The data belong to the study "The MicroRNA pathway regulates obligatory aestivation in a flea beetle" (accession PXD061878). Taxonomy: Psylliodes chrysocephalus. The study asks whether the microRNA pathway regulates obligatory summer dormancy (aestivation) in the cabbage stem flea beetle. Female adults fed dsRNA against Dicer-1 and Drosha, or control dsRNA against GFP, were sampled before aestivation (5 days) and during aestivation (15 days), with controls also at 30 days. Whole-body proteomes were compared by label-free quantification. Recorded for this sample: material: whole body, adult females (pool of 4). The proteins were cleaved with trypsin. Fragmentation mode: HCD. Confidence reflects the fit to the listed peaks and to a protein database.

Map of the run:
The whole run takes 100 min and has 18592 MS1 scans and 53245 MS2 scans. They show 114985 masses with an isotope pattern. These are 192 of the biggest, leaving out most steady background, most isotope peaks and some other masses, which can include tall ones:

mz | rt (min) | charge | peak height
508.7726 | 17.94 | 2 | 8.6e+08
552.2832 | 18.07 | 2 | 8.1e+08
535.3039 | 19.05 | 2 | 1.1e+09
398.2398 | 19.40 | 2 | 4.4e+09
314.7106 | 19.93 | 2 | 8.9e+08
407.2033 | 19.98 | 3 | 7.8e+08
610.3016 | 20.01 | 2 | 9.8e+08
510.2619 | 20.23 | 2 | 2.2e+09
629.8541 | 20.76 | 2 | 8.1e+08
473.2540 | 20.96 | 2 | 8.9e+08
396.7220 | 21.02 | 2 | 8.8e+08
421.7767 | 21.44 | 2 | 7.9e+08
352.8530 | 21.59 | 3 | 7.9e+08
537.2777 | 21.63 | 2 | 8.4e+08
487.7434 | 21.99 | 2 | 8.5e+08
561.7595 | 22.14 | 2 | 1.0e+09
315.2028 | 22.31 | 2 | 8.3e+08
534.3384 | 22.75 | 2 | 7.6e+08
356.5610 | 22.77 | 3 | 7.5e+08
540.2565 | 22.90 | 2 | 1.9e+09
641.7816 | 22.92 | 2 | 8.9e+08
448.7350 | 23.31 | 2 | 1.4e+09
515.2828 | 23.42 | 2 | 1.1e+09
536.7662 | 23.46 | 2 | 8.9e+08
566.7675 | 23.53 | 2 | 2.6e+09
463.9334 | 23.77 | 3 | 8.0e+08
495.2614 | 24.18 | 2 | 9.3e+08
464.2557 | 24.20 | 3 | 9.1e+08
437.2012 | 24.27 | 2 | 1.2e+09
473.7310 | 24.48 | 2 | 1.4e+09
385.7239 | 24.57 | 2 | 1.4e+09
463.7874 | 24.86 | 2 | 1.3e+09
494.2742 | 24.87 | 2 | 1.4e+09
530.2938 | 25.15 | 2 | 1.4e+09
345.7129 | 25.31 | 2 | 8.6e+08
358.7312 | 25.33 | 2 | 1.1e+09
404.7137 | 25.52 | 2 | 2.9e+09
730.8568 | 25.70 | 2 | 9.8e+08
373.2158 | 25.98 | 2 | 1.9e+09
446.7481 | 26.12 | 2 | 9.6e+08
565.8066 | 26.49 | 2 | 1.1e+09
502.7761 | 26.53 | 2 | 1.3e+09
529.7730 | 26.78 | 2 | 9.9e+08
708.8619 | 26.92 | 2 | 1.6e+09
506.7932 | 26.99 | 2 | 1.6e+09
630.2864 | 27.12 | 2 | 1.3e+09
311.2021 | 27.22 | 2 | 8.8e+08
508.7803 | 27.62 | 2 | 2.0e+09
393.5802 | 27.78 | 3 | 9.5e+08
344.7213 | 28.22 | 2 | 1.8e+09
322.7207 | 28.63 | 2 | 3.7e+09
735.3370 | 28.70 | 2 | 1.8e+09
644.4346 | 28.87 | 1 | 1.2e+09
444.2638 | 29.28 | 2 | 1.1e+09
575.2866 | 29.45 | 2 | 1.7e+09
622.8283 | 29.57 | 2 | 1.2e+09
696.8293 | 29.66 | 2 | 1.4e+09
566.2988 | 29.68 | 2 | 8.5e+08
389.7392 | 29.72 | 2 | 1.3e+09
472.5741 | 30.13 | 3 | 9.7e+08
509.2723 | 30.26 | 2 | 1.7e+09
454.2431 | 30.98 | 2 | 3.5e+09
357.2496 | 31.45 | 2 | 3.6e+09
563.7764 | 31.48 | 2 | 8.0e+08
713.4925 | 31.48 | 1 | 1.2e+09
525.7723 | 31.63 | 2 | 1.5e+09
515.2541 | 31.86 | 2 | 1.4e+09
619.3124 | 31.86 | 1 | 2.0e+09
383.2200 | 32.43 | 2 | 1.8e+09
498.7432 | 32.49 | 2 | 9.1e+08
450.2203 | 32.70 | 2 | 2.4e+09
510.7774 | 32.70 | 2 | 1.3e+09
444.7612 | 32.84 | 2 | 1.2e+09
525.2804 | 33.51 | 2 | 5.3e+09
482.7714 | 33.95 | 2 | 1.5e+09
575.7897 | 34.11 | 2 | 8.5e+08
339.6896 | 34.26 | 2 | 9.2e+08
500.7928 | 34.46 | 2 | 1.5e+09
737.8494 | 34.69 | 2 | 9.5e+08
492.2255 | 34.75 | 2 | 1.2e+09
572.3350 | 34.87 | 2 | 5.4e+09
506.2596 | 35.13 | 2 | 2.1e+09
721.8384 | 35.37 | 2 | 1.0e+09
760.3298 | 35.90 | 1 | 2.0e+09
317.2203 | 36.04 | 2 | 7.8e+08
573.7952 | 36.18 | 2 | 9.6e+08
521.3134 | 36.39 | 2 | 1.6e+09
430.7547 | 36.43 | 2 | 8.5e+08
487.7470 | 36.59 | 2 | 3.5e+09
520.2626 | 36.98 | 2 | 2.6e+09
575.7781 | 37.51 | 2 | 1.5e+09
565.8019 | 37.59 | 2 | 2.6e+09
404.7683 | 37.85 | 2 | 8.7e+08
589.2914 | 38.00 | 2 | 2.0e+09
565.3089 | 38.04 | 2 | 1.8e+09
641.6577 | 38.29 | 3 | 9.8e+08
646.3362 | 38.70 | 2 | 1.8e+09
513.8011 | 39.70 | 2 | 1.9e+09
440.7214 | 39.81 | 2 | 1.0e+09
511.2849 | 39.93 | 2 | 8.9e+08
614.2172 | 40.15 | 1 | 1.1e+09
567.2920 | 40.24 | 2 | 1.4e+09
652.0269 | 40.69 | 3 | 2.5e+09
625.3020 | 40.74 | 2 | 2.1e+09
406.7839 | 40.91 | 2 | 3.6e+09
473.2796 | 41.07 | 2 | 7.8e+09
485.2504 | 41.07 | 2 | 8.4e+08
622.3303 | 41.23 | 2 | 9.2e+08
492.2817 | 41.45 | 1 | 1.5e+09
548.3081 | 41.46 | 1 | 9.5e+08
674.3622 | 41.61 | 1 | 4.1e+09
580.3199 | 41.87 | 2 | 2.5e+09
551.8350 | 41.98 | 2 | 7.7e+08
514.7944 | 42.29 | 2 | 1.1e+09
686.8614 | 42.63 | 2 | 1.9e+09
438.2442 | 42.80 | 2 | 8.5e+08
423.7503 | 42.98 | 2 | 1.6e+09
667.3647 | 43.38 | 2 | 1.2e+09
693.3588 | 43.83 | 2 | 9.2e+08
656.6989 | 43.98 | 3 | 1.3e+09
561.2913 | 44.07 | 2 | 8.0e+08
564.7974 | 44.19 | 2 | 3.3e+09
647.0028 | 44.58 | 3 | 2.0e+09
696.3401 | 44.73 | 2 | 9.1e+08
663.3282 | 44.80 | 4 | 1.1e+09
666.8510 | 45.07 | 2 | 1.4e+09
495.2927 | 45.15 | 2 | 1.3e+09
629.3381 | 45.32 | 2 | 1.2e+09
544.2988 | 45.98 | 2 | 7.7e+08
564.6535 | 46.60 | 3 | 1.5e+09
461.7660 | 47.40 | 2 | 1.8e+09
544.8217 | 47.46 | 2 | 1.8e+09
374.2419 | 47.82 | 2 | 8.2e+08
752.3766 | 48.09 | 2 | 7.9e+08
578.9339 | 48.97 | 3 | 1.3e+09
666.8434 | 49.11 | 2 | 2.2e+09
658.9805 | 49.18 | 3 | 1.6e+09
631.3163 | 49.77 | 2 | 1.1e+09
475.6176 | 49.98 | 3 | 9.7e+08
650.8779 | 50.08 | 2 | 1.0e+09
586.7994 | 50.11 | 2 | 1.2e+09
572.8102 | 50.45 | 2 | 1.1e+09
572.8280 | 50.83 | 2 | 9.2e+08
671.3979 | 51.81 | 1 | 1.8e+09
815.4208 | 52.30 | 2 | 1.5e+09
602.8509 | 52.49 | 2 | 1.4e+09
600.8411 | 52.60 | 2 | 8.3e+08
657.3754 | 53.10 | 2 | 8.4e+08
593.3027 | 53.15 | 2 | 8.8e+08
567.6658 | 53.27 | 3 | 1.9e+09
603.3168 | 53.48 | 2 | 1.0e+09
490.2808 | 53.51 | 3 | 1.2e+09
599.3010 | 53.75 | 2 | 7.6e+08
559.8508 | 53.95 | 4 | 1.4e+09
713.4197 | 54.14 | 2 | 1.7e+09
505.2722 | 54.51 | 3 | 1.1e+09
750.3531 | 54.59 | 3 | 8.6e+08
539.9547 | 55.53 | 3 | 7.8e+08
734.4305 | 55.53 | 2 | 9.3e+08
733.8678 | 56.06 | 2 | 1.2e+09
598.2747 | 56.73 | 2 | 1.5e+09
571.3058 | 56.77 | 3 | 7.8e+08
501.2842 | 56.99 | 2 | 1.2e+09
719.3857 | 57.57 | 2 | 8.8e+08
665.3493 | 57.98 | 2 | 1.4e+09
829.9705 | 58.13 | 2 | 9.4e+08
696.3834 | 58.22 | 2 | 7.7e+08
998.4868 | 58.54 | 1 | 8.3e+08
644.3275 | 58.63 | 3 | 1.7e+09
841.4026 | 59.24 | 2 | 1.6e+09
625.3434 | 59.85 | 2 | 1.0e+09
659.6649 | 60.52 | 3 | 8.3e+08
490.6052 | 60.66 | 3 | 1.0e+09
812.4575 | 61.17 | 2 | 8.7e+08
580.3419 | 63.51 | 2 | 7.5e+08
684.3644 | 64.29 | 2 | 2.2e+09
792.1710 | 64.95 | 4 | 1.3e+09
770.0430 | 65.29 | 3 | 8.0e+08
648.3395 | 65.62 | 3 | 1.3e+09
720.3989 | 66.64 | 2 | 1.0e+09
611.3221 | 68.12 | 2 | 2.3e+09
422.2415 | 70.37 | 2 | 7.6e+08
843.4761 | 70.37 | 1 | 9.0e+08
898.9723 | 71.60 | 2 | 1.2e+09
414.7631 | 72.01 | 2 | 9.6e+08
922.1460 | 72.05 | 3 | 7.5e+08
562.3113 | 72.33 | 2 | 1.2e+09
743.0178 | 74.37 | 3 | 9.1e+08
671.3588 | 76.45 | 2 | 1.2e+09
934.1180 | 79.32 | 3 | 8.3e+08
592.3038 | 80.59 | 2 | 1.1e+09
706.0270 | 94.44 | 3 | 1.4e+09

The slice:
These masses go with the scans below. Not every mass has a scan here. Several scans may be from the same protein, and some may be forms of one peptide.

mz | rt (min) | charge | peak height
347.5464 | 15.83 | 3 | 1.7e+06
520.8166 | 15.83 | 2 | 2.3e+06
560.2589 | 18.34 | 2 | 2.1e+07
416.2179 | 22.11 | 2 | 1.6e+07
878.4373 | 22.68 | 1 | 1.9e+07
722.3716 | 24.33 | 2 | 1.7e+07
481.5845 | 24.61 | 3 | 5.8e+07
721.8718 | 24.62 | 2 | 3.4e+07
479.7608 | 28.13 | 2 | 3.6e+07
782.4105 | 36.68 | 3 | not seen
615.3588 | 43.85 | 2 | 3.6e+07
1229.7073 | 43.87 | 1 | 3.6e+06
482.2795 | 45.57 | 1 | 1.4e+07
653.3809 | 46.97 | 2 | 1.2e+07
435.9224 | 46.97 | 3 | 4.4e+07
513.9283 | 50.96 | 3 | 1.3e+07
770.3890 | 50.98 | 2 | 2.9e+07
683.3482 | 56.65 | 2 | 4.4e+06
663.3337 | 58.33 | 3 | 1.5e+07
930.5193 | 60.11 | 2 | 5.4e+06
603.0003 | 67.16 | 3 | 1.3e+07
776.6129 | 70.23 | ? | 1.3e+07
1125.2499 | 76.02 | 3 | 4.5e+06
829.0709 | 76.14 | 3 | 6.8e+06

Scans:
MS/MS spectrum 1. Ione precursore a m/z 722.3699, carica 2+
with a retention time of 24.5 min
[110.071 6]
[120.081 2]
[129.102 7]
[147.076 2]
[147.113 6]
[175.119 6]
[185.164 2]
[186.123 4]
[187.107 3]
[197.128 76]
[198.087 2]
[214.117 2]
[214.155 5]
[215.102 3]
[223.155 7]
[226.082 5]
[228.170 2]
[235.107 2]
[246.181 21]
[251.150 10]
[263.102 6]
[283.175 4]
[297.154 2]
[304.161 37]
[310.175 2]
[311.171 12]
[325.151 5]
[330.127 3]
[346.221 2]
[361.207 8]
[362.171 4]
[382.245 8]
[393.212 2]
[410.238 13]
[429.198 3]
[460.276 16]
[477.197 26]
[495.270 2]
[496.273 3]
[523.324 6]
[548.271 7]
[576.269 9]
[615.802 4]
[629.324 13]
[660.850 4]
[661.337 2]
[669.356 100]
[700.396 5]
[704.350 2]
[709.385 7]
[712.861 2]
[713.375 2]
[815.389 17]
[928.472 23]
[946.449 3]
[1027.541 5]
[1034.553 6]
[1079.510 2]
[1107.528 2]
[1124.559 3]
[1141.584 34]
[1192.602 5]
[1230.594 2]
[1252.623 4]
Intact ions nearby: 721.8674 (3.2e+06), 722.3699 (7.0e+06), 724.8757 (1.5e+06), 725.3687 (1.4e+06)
Peak annotations: y1 147.113; y2 310.175; y8 1079.510; y9 1192.602; b2 251.150; b5 2+ 297.154; b6 2+ 361.207; y1-H2O 129.102; y5-H2O 704.350; b3-H2O 346.221; b5-NH3 576.269; a2 223.155; p-H2O 2+ 712.861; imm(H) 110.071
Top candidate: HLIDNKPEWYK picked at isotope +1 (low)

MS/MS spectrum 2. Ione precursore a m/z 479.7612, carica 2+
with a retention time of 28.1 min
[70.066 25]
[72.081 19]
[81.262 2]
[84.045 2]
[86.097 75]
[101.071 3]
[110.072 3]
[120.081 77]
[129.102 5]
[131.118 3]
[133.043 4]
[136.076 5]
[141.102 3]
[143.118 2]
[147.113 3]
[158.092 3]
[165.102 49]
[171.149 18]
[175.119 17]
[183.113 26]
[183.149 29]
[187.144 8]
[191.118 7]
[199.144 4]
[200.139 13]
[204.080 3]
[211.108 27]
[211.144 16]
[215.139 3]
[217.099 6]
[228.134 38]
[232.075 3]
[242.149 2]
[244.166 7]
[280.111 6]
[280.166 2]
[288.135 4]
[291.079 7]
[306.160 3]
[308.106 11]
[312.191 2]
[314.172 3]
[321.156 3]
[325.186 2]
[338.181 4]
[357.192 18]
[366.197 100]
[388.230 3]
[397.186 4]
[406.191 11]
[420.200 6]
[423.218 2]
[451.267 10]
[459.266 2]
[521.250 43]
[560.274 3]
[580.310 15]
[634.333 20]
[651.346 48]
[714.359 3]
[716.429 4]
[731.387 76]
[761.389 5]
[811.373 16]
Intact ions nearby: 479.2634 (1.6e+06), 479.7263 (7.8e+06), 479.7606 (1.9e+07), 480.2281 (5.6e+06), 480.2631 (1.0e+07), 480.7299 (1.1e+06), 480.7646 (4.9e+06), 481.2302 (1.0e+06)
Peak annotations: y1 175.119; y2 306.160; y3 420.200; y4 521.250; y5 634.333; y6 731.387; y6 2+ 366.197; y7 2+ 423.218; b2 228.134; b3 325.186; y1-NH3 158.092; y6-NH3 714.359; y6-H2O 2+ 357.192; b2-NH3 211.108; a2 200.139; int PL-CO 183.149; int LT-CO 187.144; int PL 211.144; int LT 215.139; int PLT 312.191; imm(P) 70.066; imm(L/I) 86.097
Top candidate: LNPLTNMR (very high)

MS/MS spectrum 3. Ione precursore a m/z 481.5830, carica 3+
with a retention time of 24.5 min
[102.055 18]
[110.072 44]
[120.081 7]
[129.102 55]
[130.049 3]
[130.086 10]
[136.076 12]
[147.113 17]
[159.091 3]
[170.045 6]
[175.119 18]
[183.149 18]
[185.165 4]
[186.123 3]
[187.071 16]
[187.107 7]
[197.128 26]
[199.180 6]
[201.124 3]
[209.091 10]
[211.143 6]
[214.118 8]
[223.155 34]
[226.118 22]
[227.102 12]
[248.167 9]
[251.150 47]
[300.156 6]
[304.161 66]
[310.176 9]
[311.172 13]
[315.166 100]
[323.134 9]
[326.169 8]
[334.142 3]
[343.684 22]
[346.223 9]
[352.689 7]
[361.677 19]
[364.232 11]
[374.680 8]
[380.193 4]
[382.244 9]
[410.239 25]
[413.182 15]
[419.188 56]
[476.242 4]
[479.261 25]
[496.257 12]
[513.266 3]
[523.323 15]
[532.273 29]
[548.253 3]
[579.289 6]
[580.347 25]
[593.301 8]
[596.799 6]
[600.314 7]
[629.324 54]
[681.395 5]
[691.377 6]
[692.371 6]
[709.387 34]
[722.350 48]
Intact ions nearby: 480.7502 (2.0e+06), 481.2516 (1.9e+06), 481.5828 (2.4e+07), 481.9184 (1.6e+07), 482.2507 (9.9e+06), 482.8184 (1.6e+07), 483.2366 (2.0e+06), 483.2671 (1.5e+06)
Peak annotations: y1 147.113; y2 310.176; y3 496.257; y5 722.350; y5 2+ 361.677; y9 2+ 596.799; b2 251.150; b3 364.232; b4 479.261; b5 593.301; y1-H2O 129.102; y1-NH3 130.086; b3-H2O 346.223; b6-NH3 2+ 352.689; a2 223.155; int PEW 413.182; imm(E) 102.055; imm(H) 110.072; imm(Y) 136.076; imm(W) 159.091
Top candidate: HLIDNKPEWYK (high)

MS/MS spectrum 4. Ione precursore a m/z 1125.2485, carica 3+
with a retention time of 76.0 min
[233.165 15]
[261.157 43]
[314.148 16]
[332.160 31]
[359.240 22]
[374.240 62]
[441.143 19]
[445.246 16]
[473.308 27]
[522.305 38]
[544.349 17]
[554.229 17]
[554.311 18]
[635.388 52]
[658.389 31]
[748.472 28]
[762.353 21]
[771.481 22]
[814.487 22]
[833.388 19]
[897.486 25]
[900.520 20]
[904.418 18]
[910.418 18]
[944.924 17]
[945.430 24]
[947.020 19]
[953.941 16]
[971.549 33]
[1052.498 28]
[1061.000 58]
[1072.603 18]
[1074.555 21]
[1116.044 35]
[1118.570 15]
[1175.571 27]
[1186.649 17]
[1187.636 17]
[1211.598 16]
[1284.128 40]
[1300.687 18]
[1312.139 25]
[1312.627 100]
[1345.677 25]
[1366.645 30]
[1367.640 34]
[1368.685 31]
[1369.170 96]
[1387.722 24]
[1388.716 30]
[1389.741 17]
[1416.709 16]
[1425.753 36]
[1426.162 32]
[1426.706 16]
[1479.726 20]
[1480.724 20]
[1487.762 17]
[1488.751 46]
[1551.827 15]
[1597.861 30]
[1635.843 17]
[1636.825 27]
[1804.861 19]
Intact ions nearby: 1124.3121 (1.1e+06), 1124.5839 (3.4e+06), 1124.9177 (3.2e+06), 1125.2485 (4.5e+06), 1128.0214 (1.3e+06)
Peak annotations: y3 374.240; y4 473.308; y5 544.349; y6 658.389; y7 771.481; y8 900.520; y9 971.549; y10 1072.603; y11 1186.649; y12 1300.687; y13 1387.722; y14 1488.751; y15 1635.843; b2 261.157; b7 814.487; a2 233.165; p-NH3 3+ 1118.570; y13 isotope 1388.716
Top candidate: FIKPLSQPYYELANAFTSNNTAELNAVLNK picked at isotope +3 (low) or FIKPLSQPYYELAN(+0.98)AFTSNNTAELNAVLNK picked at isotope +2 (low)
Either deamidation, or the instrument picked a heavier isotope.

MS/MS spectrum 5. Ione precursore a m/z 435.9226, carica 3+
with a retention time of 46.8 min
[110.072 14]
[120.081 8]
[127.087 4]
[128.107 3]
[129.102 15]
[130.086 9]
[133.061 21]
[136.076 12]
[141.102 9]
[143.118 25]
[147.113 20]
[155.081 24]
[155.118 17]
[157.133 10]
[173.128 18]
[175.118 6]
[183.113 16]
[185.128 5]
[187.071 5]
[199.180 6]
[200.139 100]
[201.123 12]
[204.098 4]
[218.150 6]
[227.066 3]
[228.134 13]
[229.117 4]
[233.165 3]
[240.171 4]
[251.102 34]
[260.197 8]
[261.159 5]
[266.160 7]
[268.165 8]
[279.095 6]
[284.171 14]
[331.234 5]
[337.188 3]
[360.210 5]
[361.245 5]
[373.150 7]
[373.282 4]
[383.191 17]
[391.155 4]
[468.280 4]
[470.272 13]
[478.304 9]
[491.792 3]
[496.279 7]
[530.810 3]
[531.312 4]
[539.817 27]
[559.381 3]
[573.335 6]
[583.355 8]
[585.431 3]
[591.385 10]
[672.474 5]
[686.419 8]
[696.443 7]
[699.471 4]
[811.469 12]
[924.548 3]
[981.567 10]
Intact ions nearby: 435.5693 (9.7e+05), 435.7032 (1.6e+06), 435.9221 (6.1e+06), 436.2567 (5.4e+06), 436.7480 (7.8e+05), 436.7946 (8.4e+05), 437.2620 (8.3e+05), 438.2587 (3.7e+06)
Peak annotations: y1 147.113; y2 284.171; y4 470.272; y5 583.355; y6 696.443; y7 811.469; y8 924.548; y9 981.567; y10 2+ 539.817; b2 228.134; y1-H2O 129.102; y1-NH3 130.086; y2-H2O 266.160; y10-H2O 2+ 530.810; a2 200.139; int IPG 268.165; int PGID 383.191; int PGIDL 496.279; imm(H) 110.072; y10-H2O 2+ isotope 531.312
Top candidate: NIPGIDLISVHK (very high)

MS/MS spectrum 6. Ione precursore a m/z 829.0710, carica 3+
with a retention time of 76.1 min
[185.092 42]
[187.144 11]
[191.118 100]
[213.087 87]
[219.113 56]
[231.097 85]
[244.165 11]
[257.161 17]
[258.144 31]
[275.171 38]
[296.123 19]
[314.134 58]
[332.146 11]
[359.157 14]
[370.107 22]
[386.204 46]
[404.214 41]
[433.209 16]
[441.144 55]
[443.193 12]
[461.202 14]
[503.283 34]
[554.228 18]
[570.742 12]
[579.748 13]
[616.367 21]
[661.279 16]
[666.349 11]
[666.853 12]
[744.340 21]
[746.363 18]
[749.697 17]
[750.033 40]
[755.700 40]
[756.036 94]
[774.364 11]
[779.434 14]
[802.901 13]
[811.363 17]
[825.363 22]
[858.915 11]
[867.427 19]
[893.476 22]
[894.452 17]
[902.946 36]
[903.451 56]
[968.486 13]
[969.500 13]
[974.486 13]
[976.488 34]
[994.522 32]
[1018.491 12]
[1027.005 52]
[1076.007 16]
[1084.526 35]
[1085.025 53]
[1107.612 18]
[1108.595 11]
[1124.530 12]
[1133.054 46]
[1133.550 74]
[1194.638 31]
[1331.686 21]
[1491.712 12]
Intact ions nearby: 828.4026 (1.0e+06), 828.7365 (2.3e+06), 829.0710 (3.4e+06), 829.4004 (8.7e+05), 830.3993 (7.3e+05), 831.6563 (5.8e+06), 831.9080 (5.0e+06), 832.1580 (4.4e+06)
Peak annotations: y2 275.171; y3 404.214; y4 503.283; y5 616.367; y6 779.434; y7 893.476; y8 994.522; y9 1107.612; y10 1194.638; y11 1331.686; y11 2+ 666.349; y12 1491.712; y12 2+ 746.363; y13 2+ 802.901; y14 2+ 867.427; y15 2+ 902.946; y16 2+ 976.488; y17 2+ 1027.005; y18 2+ 1084.526; y19 2+ 1133.054; y19 3+ 755.700; b2 219.113; y2-H2O 257.161; y2-NH3 258.144; y3-H2O 386.204; y14-NH3 2+ 858.915; y15-NH3 2+ 894.452; y17-NH3 2+ 1018.491; y18-NH3 2+ 1076.007; y19-NH3 2+ 1124.530; a2 191.118; int PD-CO 185.092; int PD 213.087; int PDT-H2O 296.123; int PDT 314.134; int PDTF 461.202; int PDTFAE 661.279; y11 2+ isotope 666.853; y19 3+ isotope 756.036; y15 2+ isotope 903.451; y18 2+ isotope 1085.025; y19 2+ isotope 1133.550
Top candidate: FAPDTFAELC(+57.02)HSLTNYLVEQK picked at isotope +2 (very high)

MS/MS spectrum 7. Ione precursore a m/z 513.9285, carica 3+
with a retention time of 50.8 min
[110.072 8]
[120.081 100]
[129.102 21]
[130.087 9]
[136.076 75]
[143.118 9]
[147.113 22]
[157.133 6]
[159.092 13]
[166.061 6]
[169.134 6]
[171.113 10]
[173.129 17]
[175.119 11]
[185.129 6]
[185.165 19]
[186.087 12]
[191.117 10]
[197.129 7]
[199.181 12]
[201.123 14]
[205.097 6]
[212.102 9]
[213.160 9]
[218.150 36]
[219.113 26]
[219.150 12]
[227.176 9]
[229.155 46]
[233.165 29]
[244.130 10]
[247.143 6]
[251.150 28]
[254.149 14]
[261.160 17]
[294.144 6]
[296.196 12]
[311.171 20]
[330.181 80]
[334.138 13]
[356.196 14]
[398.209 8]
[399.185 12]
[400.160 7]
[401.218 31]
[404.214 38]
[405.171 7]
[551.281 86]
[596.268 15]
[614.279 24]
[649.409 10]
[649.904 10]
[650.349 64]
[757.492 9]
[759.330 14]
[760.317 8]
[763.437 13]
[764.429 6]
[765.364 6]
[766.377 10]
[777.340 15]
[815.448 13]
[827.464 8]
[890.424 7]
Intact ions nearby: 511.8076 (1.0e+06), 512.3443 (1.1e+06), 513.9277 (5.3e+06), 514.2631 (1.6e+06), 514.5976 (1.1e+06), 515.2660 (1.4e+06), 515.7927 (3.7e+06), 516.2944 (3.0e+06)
Peak annotations: y1 147.113; y2 218.150; y4 404.214; y5 551.281; y6 650.349; y7 763.437; b2 212.102; b3 311.171; b6 614.279; b7 777.340; b8 890.424; y1-H2O 129.102; y1-NH3 130.087; y2-NH3 201.123; b3-NH3 294.144; b6-H2O 596.268; b7-H2O 759.330; b7-NH3 760.317; int PV-CO 169.134; int IV-CO 185.165; int PV 197.129; int FG 205.097; int IV 213.160; int VF-CO 219.150; int VF 247.143; int FGE 334.138; int PVSD 399.185; imm(F) 120.081; imm(Y) 136.076
Top candidate: NPVSDTYIVFGEAK (very high)

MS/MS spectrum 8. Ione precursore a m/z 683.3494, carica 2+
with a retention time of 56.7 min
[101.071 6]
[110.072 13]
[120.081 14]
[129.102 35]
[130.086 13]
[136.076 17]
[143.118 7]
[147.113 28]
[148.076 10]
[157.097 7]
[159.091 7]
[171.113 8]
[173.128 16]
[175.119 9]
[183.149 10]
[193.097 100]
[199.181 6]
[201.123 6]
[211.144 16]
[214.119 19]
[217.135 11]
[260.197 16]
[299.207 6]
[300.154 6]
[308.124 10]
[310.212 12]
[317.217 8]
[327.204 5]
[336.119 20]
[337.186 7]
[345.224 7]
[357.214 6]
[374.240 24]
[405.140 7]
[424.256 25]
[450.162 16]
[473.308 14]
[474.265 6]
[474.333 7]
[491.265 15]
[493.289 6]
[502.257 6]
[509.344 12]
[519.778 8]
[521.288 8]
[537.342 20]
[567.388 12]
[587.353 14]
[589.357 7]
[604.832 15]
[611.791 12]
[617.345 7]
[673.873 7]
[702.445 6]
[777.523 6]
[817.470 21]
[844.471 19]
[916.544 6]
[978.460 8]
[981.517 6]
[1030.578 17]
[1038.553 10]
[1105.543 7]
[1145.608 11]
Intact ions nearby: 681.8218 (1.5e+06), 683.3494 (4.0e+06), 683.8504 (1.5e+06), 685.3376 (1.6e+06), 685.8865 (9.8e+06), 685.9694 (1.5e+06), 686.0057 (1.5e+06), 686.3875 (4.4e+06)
Peak annotations: y1 147.113; y2 260.197; y4 474.333; y5 589.357; y6 702.445; y7 817.470; y8 916.544; y9 1030.578; y10 1145.608; b2 336.119; b3 450.162; y1-H2O 129.102; y1-NH3 130.086; a1 193.097; a2 308.124; imm(Y) 136.076
Top candidate: (+57.02)-YDNVDIDTIIK (high)

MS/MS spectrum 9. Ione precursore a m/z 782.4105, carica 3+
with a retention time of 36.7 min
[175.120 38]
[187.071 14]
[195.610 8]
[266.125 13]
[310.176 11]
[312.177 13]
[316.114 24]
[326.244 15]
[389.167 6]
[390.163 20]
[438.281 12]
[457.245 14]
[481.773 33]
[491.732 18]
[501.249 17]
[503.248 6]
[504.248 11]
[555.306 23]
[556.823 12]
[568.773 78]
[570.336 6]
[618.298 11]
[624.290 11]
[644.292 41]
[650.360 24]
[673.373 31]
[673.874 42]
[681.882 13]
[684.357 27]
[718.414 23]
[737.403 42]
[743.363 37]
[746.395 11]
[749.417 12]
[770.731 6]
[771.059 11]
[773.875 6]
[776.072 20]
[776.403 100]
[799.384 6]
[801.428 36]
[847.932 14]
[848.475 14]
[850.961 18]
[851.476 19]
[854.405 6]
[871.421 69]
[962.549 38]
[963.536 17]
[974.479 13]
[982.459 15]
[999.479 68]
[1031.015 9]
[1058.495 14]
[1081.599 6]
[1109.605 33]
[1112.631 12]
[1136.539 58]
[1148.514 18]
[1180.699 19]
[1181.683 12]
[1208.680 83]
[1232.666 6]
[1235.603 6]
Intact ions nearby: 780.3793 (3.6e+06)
Peak annotations: y1 175.120; y2 312.177; y5 644.292; y6 743.363; y7 871.421; y8 999.479; y9 1136.539; y9 2+ 568.773; y10 1235.603; y10 2+ 618.298; y14 2+ 847.932; b4 438.281; b6 650.360; b7 749.417; b9 962.549; b9 2+ 481.773; b10 1109.605; b10 2+ 555.306; b11 1208.680; b12 2+ 673.373; b13 2+ 737.403; b14 2+ 801.428; b15 2+ 850.961; y7-NH3 854.405; y8-NH3 982.459; y8-NH3 2+ 491.732; p-H2O 3+ 776.072; p-NH3 3+ 776.403; int HQ 266.125; b12 2+ isotope 673.874
Top candidate: APIRPDVVNFVHQQVSMNHR picked at isotope +1 (very high)

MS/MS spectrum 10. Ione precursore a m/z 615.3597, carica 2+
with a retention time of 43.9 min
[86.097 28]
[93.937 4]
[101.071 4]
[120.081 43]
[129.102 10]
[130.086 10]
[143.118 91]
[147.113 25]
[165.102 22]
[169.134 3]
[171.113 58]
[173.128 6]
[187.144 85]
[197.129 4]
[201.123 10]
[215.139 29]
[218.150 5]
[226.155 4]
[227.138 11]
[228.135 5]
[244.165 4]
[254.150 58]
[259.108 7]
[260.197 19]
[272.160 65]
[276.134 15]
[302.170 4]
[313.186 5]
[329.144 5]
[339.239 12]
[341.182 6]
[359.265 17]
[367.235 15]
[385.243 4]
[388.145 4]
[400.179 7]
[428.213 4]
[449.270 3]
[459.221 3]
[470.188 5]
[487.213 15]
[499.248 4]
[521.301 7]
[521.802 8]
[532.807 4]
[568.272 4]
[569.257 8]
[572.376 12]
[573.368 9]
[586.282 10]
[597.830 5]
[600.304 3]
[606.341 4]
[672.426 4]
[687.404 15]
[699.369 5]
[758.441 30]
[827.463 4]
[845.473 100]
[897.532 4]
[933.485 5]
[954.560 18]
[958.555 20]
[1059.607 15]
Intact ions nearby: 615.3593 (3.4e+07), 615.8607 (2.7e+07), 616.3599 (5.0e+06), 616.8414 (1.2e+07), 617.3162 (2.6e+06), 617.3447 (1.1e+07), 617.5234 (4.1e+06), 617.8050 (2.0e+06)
Peak annotations: y1 147.113; y2 260.197; y3 359.265; y5 572.376; y6 687.404; y7 758.441; y8 845.473; y9 958.555; y10 1059.607; b2 171.113; b3 272.160; b4 385.243; y1-H2O 129.102; y1-NH3 130.086; y8-H2O 827.463; y10-H2O 2+ 521.301; b3-H2O 254.150; b4-H2O 367.235; a2 143.118; a3 244.165; int LS-CO 173.128; int IT-CO 187.144; int IT-H2O 197.129; int LS 201.123; int IT 215.139; int TLS 302.170; int NVV 313.186; int DNV 329.144; int SADN 388.145; int ADNV 400.179; int DNVV 428.213; imm(L/I) 86.097; y10-H2O 2+ isotope 521.802
Top candidate: GITLSADNVVIK (very high)

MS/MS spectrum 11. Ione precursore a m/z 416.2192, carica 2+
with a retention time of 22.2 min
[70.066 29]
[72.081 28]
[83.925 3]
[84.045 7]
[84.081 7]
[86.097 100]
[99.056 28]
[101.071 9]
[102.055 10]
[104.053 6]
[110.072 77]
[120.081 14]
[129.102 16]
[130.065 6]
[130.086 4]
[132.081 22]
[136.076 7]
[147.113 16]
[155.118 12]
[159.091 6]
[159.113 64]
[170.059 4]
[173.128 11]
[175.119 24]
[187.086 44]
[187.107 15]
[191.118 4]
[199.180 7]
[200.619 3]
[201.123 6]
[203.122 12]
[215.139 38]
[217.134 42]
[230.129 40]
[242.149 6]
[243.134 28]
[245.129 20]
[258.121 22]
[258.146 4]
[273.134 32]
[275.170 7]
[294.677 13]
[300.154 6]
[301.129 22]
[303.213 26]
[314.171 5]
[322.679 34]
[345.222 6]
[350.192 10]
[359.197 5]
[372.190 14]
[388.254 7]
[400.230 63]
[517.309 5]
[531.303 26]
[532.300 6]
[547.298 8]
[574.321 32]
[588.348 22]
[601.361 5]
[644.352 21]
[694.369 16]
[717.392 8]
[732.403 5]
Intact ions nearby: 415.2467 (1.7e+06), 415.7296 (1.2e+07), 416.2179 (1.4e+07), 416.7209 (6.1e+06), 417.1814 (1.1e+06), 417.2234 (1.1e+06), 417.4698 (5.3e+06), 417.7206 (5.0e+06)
Peak annotations: y1 147.113; y2 275.170; y3 388.254; y5 574.321; b2 258.121; y1-H2O 129.102; y1-NH3 130.086; y2-NH3 258.146; y6-NH3 2+ 372.190; a2 230.129; int ADI 300.154; imm(Q-NH3) 84.045; imm(K-NH3) 84.081; imm(L/I) 86.097; imm(Q) 101.071; imm(W) 159.091
Top candidate: AWADIQK (high)

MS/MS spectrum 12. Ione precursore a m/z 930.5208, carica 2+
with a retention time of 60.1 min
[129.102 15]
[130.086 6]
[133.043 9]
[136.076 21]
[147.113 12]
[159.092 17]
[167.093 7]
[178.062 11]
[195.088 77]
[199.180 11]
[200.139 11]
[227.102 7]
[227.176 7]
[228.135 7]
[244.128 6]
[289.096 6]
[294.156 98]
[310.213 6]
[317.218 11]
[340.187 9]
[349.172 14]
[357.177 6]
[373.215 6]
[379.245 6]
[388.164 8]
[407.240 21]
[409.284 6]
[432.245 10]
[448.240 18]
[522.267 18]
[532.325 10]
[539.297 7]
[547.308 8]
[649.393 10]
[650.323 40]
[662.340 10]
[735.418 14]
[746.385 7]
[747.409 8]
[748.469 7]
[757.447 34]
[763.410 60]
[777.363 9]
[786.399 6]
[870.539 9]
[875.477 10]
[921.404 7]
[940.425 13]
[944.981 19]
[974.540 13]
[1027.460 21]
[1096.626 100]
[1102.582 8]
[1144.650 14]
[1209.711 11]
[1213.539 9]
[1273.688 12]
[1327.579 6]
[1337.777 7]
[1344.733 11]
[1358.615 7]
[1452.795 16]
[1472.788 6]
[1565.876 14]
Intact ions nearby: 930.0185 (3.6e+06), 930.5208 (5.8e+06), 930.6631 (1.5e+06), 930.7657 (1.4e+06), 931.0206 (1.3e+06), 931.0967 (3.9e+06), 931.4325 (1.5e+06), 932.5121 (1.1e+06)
Peak annotations: y1 147.113; y3 349.172; y4 448.240; y5 547.308; y7 757.447; y10 1096.626; y11 1209.711; y12 1337.777; y13 1452.795; y14 1565.876; b2 195.088; b3 294.156; b4 407.240; b5 522.267; b6 650.323; b7 763.410; b10 1102.582; y1-H2O 129.102; y1-NH3 130.086; y2-H2O 244.128; b7-NH3 746.385; a2 167.093; a4 379.245; a7 735.418; int PE 227.102; int PLV 310.213; int IPE 340.187; int IDQ 357.177; int PLVV 409.284; int PELPLV 649.393
Top candidate: GHVIDQIPELPLVVSDK picked at isotope +1 (very high)

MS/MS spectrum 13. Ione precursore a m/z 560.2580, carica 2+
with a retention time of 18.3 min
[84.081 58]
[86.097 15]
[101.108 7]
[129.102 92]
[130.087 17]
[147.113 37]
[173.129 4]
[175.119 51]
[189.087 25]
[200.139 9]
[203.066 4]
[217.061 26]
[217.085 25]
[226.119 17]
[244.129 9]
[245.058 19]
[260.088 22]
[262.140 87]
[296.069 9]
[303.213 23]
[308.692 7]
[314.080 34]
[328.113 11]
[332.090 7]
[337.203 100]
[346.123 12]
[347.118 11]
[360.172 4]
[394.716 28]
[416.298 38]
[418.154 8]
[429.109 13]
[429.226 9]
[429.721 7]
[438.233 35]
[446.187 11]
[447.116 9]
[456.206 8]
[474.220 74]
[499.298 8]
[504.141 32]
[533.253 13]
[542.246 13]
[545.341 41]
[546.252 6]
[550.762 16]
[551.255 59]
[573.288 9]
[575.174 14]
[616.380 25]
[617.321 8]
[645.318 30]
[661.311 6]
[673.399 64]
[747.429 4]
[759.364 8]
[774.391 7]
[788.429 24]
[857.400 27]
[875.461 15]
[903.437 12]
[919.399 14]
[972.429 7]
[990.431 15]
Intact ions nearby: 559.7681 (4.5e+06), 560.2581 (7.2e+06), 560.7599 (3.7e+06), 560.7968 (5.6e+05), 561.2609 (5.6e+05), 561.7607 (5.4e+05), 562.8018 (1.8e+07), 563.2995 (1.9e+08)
Peak annotations: y1 175.119; y2 303.213; y3 416.298; y4 545.341; y5 616.380; y5 2+ 308.692; y6 673.399; y6 2+ 337.203; y7 788.429; y7 2+ 394.716; y8 875.461; y8 2+ 438.233; b2 245.058; b3 332.090; b4 447.116; b5 504.141; b6 575.174; y8-H2O 2+ 429.226; y8-NH3 2+ 429.721; b3-H2O 314.080; b4-H2O 429.109; a2 217.061; p-H2O 2+ 551.255; int TS 189.087; int SD 203.066; int SDG 260.088; imm(K-NH3) 84.081; imm(L/I) 86.097; imm(K) 101.108
Top candidate: C(+39.99)TSDGAELKR (moderate)

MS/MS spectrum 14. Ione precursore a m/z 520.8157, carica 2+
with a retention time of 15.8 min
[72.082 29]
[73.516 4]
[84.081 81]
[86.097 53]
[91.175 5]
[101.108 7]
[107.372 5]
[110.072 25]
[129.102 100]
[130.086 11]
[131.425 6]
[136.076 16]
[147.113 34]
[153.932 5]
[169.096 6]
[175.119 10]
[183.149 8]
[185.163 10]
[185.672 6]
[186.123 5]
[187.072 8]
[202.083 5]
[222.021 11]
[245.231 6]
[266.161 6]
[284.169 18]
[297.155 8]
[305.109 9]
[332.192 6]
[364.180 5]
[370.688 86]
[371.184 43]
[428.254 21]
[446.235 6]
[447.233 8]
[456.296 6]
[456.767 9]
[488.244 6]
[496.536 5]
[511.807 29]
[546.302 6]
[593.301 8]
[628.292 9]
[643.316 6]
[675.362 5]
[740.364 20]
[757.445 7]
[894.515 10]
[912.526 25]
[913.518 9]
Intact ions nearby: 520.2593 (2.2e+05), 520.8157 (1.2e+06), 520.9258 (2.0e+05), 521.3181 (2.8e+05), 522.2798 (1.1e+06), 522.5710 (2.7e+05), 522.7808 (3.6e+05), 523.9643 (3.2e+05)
Peak annotations: y1 147.113; y2 284.169; y3 447.233; y4 546.302; y7 2+ 428.254; y8 912.526; y8 2+ 456.767; b2 186.123; b8 894.515; y1-H2O 129.102; y1-NH3 130.086; y2-H2O 266.161; b2-NH3 169.096; a1 101.108; p-H2O 2+ 511.807; imm(V) 72.082; imm(K-NH3) 84.081; imm(L/I) 86.097; imm(H) 110.072; imm(Y) 136.076
Top candidate: KGPLVVYHK (very high)

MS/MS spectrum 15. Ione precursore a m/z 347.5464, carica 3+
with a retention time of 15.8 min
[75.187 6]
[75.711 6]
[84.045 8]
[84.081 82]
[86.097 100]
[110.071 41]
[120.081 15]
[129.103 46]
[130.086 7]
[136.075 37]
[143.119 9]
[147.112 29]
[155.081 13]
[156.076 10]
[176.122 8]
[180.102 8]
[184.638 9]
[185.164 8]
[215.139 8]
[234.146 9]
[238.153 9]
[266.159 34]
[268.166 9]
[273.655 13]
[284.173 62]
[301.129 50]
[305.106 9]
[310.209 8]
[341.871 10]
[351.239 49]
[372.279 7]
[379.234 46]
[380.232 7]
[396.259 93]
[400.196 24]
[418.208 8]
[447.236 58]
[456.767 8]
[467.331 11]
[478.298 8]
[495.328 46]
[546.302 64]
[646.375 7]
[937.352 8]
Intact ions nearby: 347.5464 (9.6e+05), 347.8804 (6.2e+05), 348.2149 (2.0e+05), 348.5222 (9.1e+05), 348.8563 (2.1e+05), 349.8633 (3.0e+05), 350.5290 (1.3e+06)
Same neutral mass as scan 14, in a different charge state and at about the same time. The peaks in common include scan 14's y1, y2, y3, y4 and y8 2+.
Peak annotations: y1 147.112; y2 284.173; y3 447.236; y4 546.302; y4 2+ 273.655; y8 2+ 456.767; b4 396.259; b5 495.328; b7 2+ 379.234; y1-H2O 129.103; y1-NH3 130.086; y2-H2O 266.159; b5-NH3 478.298; a5 467.331; p-NH3 3+ 341.871; int GP 155.081; int GPL 268.166; int YH 301.129; int PLV 310.209; int VYH 400.196; imm(K-NH3) 84.081; imm(L/I) 86.097; imm(H) 110.071; imm(Y) 136.075
Top candidate: KGPLVVYHK (very high)

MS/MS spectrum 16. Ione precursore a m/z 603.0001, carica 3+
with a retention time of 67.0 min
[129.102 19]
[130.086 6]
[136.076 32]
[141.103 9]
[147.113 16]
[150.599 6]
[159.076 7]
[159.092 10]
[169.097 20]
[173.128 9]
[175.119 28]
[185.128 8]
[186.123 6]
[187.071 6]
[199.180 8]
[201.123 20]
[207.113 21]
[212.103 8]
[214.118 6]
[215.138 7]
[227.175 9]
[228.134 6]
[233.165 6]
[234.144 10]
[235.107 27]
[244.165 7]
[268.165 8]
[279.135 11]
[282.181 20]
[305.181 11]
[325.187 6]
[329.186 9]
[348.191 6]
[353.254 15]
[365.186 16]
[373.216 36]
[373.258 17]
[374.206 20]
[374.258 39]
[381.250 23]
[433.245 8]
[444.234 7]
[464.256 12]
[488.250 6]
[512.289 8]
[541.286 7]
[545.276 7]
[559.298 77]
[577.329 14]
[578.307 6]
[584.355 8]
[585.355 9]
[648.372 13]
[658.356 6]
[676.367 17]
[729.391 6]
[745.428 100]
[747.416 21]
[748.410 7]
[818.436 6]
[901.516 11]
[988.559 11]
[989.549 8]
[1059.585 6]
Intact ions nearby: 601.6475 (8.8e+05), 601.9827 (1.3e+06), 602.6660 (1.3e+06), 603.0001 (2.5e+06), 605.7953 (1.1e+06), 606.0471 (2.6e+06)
Peak annotations: y1 147.113; y2 234.144; y3 365.186; y4 464.256; y5 577.329; y6 648.372; y7 745.428; y7 2+ 373.216; y9 901.516; y10 988.559; y11 1059.585; b2 235.107; b3 348.191; b7 676.367; b9 818.436; y1-H2O 129.102; y1-NH3 130.086; b5-H2O 488.250; b7-H2O 658.356; b8-H2O 729.391; a2 207.113; int PA-CO 141.103; int AS 159.076; int PA 169.097; int AL 185.128; int VPA 268.165; int PAL 282.181; int GVPA 325.187; int VPAL 381.250; int PALVM 512.289; imm(Y) 136.076
Top candidate: YALASAVAASGVPALVMSK picked at isotope +1 (very high)

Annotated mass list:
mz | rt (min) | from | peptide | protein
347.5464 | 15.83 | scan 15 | KGPLVVYHK | Large ribosomal subunit protein uL4 C-terminal domain-containing protein (A0A9P0CRF0)
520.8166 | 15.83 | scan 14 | KGPLVVYHK | Large ribosomal subunit protein uL4 C-terminal domain-containing protein (A0A9P0CRF0)
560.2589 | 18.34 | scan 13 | C(+39.99)TSDGAELKR (uncertain) | Uncharacterized protein (A0A9P0CP93), if the peptide is right
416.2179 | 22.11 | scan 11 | AWADIQK | Large ribosomal subunit protein uL4 C-terminal domain-containing protein (A0A9P0CRF0)
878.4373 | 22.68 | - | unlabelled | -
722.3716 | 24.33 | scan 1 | HLIDNKPEWYK picked at isotope +1 (only a guess) | Uncharacterized protein (A0A9P0CP93), if the peptide is right
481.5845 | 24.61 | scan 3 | HLIDNKPEWYK | Uncharacterized protein (A0A9P0CP93)
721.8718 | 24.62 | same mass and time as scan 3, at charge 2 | HLIDNKPEWYK | Uncharacterized protein (A0A9P0CP93)
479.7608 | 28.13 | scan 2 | LNPLTNMR | Large ribosomal subunit protein uL4 C-terminal domain-containing protein (A0A9P0CRF0)
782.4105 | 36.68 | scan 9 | APIRPDVVNFVHQQVSMNHR picked at isotope +1 | Large ribosomal subunit protein uL4 C-terminal domain-containing protein (A0A9P0CRF0)
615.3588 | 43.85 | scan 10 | GITLSADNVVIK | Large ribosomal subunit protein uL4 C-terminal domain-containing protein (A0A9P0CRF0)
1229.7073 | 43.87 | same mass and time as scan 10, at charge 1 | GITLSADNVVIK | Large ribosomal subunit protein uL4 C-terminal domain-containing protein (A0A9P0CRF0)
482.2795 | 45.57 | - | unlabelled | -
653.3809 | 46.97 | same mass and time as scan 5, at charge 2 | NIPGIDLISVHK | Large ribosomal subunit protein uL4 C-terminal domain-containing protein (A0A9P0CRF0)
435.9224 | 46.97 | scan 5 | NIPGIDLISVHK | Large ribosomal subunit protein uL4 C-terminal domain-containing protein (A0A9P0CRF0)
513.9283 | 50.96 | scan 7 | NPVSDTYIVFGEAK | NAC-A/B domain-containing protein (A0A9P0D4W3)
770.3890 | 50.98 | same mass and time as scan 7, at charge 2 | NPVSDTYIVFGEAK | NAC-A/B domain-containing protein (A0A9P0D4W3)
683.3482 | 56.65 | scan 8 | (+57.02)-YDNVDIDTIIK | Uncharacterized protein (A0A9P0CP93)
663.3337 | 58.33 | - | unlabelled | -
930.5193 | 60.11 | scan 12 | GHVIDQIPELPLVVSDK picked at isotope +1 | Large ribosomal subunit protein uL4 C-terminal domain-containing protein (A0A9P0CRF0)
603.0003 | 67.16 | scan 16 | YALASAVAASGVPALVMSK picked at isotope +1 | Large ribosomal subunit protein uL4 C-terminal domain-containing protein (A0A9P0CRF0)
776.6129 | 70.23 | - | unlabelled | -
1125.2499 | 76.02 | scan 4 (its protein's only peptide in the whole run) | FIKPLSQPYYELANAFTSNNTAELNAVLNK picked at isotope +3 (uncertain) | COP9 signalosome complex subunit 3 (A0A9P0GLD7) (rests on one peptide)
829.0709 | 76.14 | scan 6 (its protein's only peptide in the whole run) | FAPDTFAELC(+57.02)HSLTNYLVEQK picked at isotope +2 | COP9 signalosome complex subunit 3 (A0A9P0GLD7) (rests on one peptide)

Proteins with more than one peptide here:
- Scans 2, 5, 9, 10, 11, 12, 14, 15 and 16: 8 peptides of Large ribosomal subunit protein uL4 C-terminal domain-containing protein (PSYICH_LOCUS5565, A0A9P0CRF0). These scans cover residues 33-52, 125-160, 179-185, 208-216, 226-237, 319-326 and 362-373 of its 407 residues.
- Scans 3 and 8: 2 peptides of Uncharacterized protein (PSYICH_LOCUS5071, A0A9P0CP93). These scans cover residues 26-36 and 90-100 of its 125 residues. Scans 1 and 13 may belong here too.
- Scans 4 and 6: 2 peptides of COP9 signalosome complex subunit 3 (PSYICH_LOCUS15043, A0A9P0GLD7). These scans cover residues 96-116 and 259-288 of its 429 residues.